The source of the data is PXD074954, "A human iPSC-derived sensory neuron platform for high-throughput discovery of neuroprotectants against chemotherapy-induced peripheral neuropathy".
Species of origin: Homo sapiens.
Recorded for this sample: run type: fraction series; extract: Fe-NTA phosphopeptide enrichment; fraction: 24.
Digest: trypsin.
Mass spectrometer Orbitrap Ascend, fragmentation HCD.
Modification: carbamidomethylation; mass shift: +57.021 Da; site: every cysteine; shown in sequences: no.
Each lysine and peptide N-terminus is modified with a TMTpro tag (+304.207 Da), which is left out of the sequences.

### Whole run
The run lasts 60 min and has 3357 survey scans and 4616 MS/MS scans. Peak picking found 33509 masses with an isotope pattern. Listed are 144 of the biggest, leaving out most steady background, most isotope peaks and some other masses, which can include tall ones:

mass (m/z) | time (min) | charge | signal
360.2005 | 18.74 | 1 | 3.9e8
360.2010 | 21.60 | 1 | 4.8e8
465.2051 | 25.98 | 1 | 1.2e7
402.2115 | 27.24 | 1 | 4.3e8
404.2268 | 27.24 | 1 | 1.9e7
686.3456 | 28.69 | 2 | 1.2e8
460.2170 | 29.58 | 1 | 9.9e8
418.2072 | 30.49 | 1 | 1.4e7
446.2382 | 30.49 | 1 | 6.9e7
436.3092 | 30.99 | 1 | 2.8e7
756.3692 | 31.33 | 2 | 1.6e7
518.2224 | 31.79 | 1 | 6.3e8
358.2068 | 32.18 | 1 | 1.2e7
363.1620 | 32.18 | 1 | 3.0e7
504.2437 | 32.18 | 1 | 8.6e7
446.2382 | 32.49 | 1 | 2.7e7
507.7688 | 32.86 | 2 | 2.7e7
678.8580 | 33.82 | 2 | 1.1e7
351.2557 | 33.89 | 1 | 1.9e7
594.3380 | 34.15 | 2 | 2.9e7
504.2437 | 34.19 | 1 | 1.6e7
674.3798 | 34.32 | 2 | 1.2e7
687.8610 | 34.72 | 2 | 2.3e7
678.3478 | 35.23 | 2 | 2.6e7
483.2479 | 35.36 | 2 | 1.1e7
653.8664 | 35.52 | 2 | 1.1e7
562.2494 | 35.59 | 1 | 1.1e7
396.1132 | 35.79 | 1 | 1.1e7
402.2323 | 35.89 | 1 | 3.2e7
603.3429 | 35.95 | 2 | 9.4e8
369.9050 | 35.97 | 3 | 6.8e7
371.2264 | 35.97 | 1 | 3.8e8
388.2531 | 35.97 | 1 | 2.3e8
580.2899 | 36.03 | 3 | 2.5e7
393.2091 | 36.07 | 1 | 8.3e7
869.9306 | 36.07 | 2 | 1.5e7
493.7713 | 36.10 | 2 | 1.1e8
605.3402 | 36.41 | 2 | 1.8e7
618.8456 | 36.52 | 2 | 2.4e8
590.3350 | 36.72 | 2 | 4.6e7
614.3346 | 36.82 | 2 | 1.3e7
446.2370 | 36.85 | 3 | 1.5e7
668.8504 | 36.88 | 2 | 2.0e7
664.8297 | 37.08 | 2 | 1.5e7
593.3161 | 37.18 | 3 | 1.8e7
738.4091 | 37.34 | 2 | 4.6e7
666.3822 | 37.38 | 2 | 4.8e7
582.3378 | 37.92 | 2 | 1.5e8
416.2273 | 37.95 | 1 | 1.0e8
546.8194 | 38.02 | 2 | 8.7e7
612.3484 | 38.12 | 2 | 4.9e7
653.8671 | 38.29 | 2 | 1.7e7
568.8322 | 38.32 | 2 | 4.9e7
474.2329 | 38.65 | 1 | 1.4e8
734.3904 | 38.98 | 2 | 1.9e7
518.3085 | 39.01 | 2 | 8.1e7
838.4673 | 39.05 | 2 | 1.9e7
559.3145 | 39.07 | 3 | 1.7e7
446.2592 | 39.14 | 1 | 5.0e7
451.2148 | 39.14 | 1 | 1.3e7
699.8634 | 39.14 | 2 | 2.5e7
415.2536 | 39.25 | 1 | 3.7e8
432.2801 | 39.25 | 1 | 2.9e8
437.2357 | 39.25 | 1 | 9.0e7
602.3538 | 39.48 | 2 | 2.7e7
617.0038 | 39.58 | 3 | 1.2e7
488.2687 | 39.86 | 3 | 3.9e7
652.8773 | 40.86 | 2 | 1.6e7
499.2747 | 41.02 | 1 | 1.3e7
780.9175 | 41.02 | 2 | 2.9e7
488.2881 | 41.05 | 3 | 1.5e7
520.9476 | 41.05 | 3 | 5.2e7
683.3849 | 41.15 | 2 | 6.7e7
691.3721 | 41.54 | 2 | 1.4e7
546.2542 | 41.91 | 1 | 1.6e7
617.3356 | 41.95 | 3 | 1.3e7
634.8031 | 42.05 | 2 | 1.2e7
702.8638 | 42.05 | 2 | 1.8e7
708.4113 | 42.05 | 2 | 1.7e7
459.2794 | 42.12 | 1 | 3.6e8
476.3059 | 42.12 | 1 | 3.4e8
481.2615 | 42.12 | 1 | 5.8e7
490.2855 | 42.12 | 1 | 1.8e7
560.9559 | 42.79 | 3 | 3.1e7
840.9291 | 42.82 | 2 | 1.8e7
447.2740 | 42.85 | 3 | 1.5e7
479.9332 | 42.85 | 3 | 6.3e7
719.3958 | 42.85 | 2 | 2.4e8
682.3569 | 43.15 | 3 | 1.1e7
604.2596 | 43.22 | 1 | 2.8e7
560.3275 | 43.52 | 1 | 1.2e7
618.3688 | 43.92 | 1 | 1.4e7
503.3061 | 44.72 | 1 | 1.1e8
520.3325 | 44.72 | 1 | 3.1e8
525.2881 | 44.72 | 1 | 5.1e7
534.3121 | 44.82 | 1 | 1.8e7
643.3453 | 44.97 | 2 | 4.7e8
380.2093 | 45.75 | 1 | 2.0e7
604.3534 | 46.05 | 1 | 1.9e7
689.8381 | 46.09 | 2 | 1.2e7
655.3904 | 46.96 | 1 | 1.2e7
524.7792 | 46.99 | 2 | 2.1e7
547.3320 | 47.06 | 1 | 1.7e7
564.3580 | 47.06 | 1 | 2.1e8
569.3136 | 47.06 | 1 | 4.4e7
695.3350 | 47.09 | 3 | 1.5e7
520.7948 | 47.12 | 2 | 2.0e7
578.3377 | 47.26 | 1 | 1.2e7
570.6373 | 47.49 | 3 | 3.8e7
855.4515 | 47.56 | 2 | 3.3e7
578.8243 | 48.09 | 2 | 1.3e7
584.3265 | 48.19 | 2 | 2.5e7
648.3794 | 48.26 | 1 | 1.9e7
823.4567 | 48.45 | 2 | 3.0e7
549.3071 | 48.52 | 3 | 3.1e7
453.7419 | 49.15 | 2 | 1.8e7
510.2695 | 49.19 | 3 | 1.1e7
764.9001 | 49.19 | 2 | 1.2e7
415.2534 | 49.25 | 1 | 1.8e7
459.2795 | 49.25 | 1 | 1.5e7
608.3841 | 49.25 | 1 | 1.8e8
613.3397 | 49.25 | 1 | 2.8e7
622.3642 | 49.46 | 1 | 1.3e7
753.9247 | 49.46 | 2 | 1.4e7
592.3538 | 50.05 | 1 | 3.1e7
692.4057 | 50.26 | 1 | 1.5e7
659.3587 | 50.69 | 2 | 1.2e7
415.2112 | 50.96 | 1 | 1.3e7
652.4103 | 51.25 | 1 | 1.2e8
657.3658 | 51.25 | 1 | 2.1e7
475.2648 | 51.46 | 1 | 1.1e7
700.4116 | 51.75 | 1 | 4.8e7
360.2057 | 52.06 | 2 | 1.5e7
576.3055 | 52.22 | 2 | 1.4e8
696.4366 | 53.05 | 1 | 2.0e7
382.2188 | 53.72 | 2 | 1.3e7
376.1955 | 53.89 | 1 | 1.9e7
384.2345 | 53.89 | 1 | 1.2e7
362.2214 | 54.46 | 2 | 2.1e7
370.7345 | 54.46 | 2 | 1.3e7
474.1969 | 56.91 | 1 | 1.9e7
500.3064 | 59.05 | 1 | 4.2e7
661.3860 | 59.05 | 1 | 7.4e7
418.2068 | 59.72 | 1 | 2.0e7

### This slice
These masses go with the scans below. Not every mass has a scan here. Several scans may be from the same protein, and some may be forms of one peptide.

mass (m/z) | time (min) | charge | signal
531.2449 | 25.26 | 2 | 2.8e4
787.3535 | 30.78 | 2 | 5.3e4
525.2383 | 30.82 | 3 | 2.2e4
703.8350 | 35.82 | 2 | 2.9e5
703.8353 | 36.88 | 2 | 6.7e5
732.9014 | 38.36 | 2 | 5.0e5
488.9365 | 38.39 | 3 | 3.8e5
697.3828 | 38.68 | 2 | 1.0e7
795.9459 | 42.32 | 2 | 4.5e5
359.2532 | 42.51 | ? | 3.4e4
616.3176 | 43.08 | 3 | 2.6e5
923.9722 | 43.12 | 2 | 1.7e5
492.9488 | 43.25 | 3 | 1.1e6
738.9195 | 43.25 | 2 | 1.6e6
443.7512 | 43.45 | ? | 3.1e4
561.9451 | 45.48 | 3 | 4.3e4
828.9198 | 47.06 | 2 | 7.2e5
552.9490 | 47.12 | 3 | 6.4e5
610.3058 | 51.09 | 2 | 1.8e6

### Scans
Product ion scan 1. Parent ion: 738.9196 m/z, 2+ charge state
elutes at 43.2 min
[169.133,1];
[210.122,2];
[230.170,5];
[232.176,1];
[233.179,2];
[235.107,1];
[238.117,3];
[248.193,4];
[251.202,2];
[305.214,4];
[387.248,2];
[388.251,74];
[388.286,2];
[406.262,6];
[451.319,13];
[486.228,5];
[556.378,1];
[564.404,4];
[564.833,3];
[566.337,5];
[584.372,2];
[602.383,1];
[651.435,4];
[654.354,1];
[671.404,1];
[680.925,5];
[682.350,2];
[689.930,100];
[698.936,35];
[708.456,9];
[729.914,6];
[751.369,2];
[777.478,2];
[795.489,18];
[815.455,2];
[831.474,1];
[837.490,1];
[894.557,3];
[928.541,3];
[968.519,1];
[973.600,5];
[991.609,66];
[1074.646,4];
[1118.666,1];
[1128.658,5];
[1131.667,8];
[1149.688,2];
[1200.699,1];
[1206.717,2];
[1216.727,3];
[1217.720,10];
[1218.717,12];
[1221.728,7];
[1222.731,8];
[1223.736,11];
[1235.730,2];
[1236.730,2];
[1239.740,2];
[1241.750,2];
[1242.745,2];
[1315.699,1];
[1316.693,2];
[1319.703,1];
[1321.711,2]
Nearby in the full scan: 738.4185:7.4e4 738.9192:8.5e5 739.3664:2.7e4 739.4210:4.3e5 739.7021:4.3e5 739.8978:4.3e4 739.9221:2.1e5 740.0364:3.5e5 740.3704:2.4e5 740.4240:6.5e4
Fragment annotation:
305.214 tag ion
451.319 y1
486.228 b1
564.404 y2
584.372 b3-H3PO4
651.435 y3
654.354 a3
671.404 b4-H3PO4
682.350 b3
689.930 prec-H3PO4^2
708.456 y4
729.914 prec-H2O^2
751.369 b4-H2O
777.478 y5-H2O
795.489 y5
815.455 b6-H3PO4
894.557 y6
928.541 b7-H3PO4
973.600 y7-H2O
991.609 y7
Candidate sequences: {"T[+79.9663]PVSGSLK": "very high"}

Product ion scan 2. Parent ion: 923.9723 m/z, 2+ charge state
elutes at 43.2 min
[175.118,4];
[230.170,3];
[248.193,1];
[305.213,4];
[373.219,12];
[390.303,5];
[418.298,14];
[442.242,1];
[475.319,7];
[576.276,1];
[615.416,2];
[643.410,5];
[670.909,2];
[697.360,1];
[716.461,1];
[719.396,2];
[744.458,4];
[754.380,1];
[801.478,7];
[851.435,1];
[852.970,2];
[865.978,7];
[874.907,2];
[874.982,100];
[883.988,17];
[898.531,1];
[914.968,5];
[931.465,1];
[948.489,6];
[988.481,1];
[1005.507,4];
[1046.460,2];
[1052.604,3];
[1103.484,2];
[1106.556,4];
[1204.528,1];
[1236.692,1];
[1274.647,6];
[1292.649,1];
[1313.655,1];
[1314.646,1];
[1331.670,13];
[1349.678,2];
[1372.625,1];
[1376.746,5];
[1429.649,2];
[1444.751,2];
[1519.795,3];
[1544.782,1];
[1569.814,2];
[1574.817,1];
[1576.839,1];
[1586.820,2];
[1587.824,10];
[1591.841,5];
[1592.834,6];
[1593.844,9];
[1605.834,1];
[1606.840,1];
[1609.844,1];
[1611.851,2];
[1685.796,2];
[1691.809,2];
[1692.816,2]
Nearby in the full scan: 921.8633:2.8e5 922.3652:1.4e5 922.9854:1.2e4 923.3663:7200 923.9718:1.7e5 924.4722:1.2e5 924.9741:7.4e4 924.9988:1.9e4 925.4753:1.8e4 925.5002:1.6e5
Fragment annotation:
175.118 y1
305.213 tag ion
373.219 y3
390.303 a1
418.298 b1
442.242 y4-H3PO4
475.319 b2
615.416 a4
643.410 b4
697.360 y7-H3PO4
716.461 a5
744.458 b5
754.380 y8-H3PO4
801.478 b6
851.435 y9-H3PO4
874.982 prec-H3PO4^2
898.531 b7
914.968 prec-H2O^2
948.489 y10-H3PO4
1005.507 y11-H3PO4
1046.460 y10
1052.604 b9
1103.484 y11
1106.556 y12-H3PO4
1204.528 y12
1236.692 b11
1274.647 y14-H3PO4
1331.670 y15-H3PO4
1372.625 y14
1376.746 b13-H3PO4
1429.649 y15
Candidate sequences: {"LGPATGPPGPSAS[+79.9663]PTR": "very high"}

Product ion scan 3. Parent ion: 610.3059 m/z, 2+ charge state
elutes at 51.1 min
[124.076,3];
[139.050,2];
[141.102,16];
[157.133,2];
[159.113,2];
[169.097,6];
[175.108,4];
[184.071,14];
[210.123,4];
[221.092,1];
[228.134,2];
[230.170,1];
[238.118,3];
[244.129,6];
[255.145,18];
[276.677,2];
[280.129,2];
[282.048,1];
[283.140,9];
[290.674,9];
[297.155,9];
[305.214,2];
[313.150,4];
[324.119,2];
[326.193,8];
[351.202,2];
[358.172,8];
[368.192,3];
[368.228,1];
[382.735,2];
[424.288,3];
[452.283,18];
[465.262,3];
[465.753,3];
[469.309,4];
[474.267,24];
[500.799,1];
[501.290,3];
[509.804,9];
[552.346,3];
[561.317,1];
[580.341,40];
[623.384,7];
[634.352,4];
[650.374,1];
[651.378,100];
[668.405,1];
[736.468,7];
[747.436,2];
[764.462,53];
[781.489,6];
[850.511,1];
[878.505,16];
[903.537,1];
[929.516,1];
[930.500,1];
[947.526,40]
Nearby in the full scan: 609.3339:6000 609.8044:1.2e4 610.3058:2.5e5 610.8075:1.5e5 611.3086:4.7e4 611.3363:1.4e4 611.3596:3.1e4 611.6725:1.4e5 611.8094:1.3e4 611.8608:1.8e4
Fragment annotation:
175.108 y2
228.134 internal LN
244.129 y3-H3PO4
282.048 internal NS[+79.9663]
305.214 tag ion
358.172 y4-H3PO4
424.288 a1
452.283 b1
552.346 a2
561.317 prec-H3PO4^2
580.341 b2
623.384 a3
634.352 b3-NH3
651.378 b3
736.468 a4
747.436 b4-NH3
764.462 b4
850.511 a5
878.505 b5
947.526 b6-H3PO4
Candidate sequences: {"FQALNS[+79.9663]VG": "very high"}

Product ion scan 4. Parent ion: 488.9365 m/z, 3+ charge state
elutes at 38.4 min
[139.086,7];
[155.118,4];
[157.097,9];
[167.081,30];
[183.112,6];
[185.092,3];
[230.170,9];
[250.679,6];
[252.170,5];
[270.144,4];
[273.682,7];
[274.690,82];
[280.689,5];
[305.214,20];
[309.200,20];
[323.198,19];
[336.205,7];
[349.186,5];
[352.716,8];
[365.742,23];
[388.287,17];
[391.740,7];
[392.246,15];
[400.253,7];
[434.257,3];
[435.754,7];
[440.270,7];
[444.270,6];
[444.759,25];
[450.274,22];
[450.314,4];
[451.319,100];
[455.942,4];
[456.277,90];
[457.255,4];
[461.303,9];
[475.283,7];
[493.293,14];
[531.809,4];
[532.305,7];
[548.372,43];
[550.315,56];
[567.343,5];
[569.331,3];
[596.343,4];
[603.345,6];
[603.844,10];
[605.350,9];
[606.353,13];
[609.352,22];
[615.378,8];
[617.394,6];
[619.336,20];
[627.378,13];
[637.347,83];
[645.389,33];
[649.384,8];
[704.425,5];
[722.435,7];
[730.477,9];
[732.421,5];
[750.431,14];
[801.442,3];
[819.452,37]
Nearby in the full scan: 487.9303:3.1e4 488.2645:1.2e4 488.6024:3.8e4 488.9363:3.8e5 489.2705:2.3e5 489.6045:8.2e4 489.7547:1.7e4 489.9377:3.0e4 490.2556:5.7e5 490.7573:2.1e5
Fragment annotation:
274.690 y2^2
305.214 tag ion
309.200 y3-H3PO4^2
349.186 y3-H2O^2
392.246 b1
451.319 y1
456.277 prec-H3PO4^3
548.372 y2
617.394 y3-H3PO4
649.384 b4
722.435 a5
732.421 b5-H2O
750.431 b5
819.452 b6-H3PO4
Candidate sequences: {"SISGTS[+79.9663]PK": "very high"}

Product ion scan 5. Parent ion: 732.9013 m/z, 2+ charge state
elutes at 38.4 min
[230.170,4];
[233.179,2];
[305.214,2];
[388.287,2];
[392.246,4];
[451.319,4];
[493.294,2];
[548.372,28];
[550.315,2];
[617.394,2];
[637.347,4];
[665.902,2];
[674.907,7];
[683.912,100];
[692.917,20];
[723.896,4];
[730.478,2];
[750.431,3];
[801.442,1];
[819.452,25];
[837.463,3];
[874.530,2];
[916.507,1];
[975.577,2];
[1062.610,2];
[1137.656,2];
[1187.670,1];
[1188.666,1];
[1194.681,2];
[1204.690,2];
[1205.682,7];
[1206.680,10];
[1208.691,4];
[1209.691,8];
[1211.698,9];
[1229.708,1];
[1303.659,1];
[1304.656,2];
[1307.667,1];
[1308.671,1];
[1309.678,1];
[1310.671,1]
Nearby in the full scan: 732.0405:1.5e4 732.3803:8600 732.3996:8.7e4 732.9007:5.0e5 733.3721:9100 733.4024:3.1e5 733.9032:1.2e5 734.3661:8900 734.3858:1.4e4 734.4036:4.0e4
The same neutral mass as scan 4, at another charge and at about the same time. Recurring here: scan 4's b1, b5, y1 and y2.
Fragment annotation:
305.214 tag ion
392.246 b1
451.319 y1
548.372 y2
617.394 y3-H3PO4
683.912 prec-H3PO4^2
723.896 prec-H2O^2
750.431 b5
819.452 b6-H3PO4
916.507 b7-H3PO4
975.577 y7-H3PO4
Candidate sequences: {"SISGTS[+79.9663]PK": "very high"}

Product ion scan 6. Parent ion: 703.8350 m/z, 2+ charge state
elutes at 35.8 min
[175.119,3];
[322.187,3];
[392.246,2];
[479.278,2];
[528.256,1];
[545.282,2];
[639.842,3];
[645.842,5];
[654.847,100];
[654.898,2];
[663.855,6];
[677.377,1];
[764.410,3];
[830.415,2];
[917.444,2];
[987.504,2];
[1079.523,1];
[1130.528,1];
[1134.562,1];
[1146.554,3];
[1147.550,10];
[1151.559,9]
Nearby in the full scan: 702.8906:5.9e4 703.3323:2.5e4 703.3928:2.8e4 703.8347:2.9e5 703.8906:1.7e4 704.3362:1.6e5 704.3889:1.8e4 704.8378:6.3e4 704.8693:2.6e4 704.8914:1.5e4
Fragment annotation:
175.119 y1
322.187 y2
392.246 b1
479.278 b2
545.282 y5-H3PO4
654.847 prec-H3PO4^2
677.377 b4
764.410 b5
830.415 y8-H3PO4
917.444 y9-H3PO4
987.504 b8-H3PO4
Candidate sequences: {"SSPTSPGS[+79.9663]FR": "high"}

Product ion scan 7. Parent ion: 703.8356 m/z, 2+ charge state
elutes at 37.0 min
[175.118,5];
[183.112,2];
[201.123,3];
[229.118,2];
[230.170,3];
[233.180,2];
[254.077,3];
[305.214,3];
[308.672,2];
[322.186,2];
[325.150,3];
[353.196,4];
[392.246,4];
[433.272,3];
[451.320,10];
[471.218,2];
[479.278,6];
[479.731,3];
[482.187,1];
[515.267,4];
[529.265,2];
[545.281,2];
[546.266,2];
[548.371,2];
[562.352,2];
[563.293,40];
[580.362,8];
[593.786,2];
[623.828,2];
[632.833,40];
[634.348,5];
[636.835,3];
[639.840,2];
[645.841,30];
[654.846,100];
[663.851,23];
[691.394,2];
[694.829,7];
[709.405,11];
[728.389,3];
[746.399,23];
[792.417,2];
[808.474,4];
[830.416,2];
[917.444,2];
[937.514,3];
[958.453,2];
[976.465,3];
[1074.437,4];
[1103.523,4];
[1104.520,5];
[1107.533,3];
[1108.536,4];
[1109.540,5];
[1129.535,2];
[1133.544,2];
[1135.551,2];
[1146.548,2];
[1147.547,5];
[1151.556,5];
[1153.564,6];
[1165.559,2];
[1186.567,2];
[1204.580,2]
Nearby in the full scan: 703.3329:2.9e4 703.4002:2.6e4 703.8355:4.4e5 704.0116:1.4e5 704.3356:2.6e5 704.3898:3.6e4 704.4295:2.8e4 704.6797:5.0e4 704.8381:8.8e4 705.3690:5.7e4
The same precursor as scan 6. A modification may sit on another residue here, which would move the fragments between the two sites. Shared peaks include that scan's b1, b2, y1 and y2.
Fragment annotation:
175.118 y1
305.214 tag ion
322.186 y2
392.246 b1
479.278 b2
545.281 y5-H2O
546.266 y5-NH3
563.293 y5
654.846 prec-H3PO4^2
694.829 prec-H2O^2
746.399 b5-H3PO4
830.416 y8-H3PO4
917.444 y9-H3PO4
Candidate sequences: {"SSPTS[+79.9663]PGSFR": "high"}

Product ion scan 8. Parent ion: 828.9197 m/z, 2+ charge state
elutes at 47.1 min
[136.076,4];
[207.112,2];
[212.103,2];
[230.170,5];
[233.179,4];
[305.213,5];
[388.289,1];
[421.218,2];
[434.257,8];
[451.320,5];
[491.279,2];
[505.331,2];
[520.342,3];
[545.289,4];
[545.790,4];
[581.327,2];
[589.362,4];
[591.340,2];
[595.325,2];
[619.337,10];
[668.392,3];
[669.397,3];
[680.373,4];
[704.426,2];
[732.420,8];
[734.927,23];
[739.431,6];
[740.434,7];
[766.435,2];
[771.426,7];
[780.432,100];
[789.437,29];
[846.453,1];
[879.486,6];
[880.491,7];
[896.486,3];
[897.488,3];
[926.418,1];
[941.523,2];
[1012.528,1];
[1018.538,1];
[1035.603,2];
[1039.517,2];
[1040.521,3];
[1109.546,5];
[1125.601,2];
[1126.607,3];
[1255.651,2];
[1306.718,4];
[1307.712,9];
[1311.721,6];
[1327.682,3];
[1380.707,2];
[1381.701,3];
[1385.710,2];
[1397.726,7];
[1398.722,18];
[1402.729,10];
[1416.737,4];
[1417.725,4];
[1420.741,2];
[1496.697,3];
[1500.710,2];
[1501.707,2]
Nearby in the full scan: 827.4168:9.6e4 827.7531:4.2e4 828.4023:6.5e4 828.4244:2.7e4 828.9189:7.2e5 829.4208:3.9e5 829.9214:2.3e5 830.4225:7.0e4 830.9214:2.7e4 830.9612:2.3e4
Fragment annotation:
305.213 tag ion
434.257 b1
451.320 y1
491.279 b2
520.342 y2-H3PO4
591.340 a3
619.337 b3
680.373 y3-H3PO4
704.426 a4
732.420 b4
879.486 b5
1039.517 b6
1125.601 y7-H3PO4
Candidate sequences: {"EGQIFCS[+79.9663]K": "high"}

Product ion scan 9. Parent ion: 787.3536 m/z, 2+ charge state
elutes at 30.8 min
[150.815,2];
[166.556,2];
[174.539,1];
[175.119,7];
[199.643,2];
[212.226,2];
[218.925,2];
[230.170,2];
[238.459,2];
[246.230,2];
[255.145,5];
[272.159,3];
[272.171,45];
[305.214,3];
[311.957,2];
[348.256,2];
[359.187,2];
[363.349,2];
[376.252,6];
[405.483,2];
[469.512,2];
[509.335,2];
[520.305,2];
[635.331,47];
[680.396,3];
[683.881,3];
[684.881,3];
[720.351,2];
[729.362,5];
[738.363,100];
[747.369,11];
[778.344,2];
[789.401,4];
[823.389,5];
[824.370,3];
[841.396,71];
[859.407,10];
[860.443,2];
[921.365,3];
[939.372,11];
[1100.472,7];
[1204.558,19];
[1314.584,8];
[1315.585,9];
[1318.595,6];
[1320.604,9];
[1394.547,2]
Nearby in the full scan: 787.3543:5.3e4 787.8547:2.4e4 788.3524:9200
Fragment annotation:
175.119 y1
255.145 y2-NH3
272.171 y2
305.214 tag ion
348.256 a1
376.252 b1
520.305 b3
635.331 b4
738.363 prec-H3PO4^2
778.344 prec-H2O^2
789.401 b6
841.396 y9-H3PO4
860.443 b7
921.365 y9-H2O
939.372 y9
1100.472 y12-H3PO4
1204.558 b11-H3PO4
Candidate sequences: {"ASGDPGASGMS[+79.9663]PR": "high"}

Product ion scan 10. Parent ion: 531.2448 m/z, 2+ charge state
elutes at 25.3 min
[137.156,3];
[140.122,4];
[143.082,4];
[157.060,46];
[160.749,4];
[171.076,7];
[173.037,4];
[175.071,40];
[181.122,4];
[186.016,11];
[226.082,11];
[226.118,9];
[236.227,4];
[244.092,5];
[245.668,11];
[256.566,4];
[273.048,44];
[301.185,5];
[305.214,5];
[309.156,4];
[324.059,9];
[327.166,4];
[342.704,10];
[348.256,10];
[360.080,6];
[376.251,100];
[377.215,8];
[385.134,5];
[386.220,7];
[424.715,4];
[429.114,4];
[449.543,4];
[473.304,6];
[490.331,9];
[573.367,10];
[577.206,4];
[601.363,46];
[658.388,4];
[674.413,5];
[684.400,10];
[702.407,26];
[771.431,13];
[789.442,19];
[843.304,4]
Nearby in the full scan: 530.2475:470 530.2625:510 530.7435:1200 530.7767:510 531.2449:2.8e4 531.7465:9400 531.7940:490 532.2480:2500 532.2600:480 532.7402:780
Fragment annotation:
175.071 y2-H3PO4
186.016 y1
226.118 internal PQ
273.048 y2
305.214 tag ion
309.156 internal PQT-H2O
327.166 internal PQT
348.256 a1
360.080 y3
376.251 b1
473.304 b2
573.367 a3
601.363 b3
674.413 a4
684.400 b4-H2O
702.407 b4
771.431 b5-H2O
789.442 b5
Candidate sequences: {"APQTSSS[+79.9663]": "high", "APQTSS[+79.9663]S": "very low"}
Same sequence; the site is what is uncertain.

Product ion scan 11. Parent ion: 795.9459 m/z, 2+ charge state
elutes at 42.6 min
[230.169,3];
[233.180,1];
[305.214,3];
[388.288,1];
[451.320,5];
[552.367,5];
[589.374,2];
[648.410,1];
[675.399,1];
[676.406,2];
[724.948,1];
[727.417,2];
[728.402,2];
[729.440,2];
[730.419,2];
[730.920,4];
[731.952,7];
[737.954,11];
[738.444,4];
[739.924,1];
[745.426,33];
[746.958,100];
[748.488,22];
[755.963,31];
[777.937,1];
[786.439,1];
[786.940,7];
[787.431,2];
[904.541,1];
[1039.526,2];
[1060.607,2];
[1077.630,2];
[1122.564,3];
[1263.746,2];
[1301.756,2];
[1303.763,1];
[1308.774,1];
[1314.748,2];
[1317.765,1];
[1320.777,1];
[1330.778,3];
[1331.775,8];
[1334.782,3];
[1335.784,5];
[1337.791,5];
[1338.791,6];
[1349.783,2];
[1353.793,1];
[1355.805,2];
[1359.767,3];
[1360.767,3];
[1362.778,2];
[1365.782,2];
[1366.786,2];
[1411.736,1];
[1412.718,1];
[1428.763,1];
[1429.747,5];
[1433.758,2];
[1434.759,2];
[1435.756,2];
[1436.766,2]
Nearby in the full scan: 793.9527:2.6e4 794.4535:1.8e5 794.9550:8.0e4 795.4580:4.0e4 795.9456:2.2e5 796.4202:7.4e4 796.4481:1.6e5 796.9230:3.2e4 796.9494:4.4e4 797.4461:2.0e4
Fragment annotation:
305.214 tag ion
451.320 y1
552.367 y2
589.374 b2
648.410 a3
676.406 b3
745.426 b4-H3PO4
746.958 prec-H3PO4^2
748.488 y4
786.940 prec-H2O^2
787.431 prec-NH3^2
904.541 y6-H3PO4
1039.526 b6
1122.564 b7-H2O
Candidate sequences: {"QRSS[+79.9663]PVTK": "very high"}

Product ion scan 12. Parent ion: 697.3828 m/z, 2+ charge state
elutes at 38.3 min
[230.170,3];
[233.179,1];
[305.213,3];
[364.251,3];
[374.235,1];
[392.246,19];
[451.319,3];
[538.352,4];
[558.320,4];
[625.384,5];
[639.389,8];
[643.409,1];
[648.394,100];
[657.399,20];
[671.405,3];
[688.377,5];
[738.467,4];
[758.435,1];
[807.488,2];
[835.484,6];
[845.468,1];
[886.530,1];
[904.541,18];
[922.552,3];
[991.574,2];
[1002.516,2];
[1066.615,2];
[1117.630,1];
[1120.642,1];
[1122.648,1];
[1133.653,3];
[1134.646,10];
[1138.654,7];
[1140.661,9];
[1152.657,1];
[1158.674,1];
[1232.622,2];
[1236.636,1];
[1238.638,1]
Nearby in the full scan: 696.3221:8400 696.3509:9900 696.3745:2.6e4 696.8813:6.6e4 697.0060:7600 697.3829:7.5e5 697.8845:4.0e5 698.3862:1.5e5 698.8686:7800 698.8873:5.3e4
Fragment annotation:
305.213 tag ion
364.251 a1
392.246 b1
451.319 y1
538.352 y2
558.320 b3-H3PO4
625.384 y3
648.394 prec-H3PO4^2
671.405 b4-H3PO4
688.377 prec-H2O^2
738.467 y4
758.435 b5-H3PO4
807.488 y5-H3PO4
845.468 b6-H3PO4
904.541 y6-H3PO4
1002.516 y6
Candidate sequences: {"SPS[+79.9663]LSSK": "very high"}

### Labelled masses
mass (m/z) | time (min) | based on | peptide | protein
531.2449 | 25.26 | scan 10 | APQTSSS[+79.9663] (site uncertain) | SRRM1
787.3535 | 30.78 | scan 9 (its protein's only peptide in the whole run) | ASGDPGASGMS[+79.9663]PR | RBM15B (rests on one peptide)
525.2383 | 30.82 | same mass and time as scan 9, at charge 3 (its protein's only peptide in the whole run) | ASGDPGASGMS[+79.9663]PR | RBM15B (rests on one peptide)
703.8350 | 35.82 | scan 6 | SSPTSPGS[+79.9663]FR | DCLK2
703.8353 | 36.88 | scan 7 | SSPTS[+79.9663]PGSFR | DCLK2
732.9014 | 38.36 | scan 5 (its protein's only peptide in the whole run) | SISGTS[+79.9663]PK | EFNA3 (rests on one peptide)
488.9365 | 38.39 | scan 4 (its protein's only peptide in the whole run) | SISGTS[+79.9663]PK | EFNA3 (rests on one peptide)
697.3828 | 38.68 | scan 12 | SPS[+79.9663]LSSK | SRRM1 (or a close relative)
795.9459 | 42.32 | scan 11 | QRSS[+79.9663]PVTK | SRRM1
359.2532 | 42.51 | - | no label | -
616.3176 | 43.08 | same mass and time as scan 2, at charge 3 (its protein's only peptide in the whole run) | LGPATGPPGPSAS[+79.9663]PTR | ZDHHC8 (rests on one peptide)
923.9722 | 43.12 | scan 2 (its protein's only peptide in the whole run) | LGPATGPPGPSAS[+79.9663]PTR | ZDHHC8 (rests on one peptide)
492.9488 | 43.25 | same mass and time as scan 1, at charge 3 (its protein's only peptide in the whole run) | T[+79.9663]PVSGSLK | THOC2 (rests on one peptide)
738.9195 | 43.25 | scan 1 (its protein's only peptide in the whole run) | T[+79.9663]PVSGSLK | THOC2 (rests on one peptide)
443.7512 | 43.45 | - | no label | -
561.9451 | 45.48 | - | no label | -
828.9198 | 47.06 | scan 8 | EGQIFCS[+79.9663]K | DCLK2
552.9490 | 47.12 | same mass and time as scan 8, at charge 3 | EGQIFCS[+79.9663]K | DCLK2
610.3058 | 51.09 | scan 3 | FQALNS[+79.9663]VG | PLEKHG3

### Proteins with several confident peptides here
- Scans 6, 7 and 8: 2 peptides of Serine/threonine-protein kinase DCLK2 (DCLK2, Q8N568). These scans cover residues 340-349 and 698-705 of its 766 residues.
- Scans 10, 11 and 12: 3 peptides of Serine/arginine repetitive matrix protein 1 (SRRM1, Q8IYB3). These scans cover residues 643-650, 653-659 and 690-696 of its 904 residues. 1 of the peptides could also come from a close relative.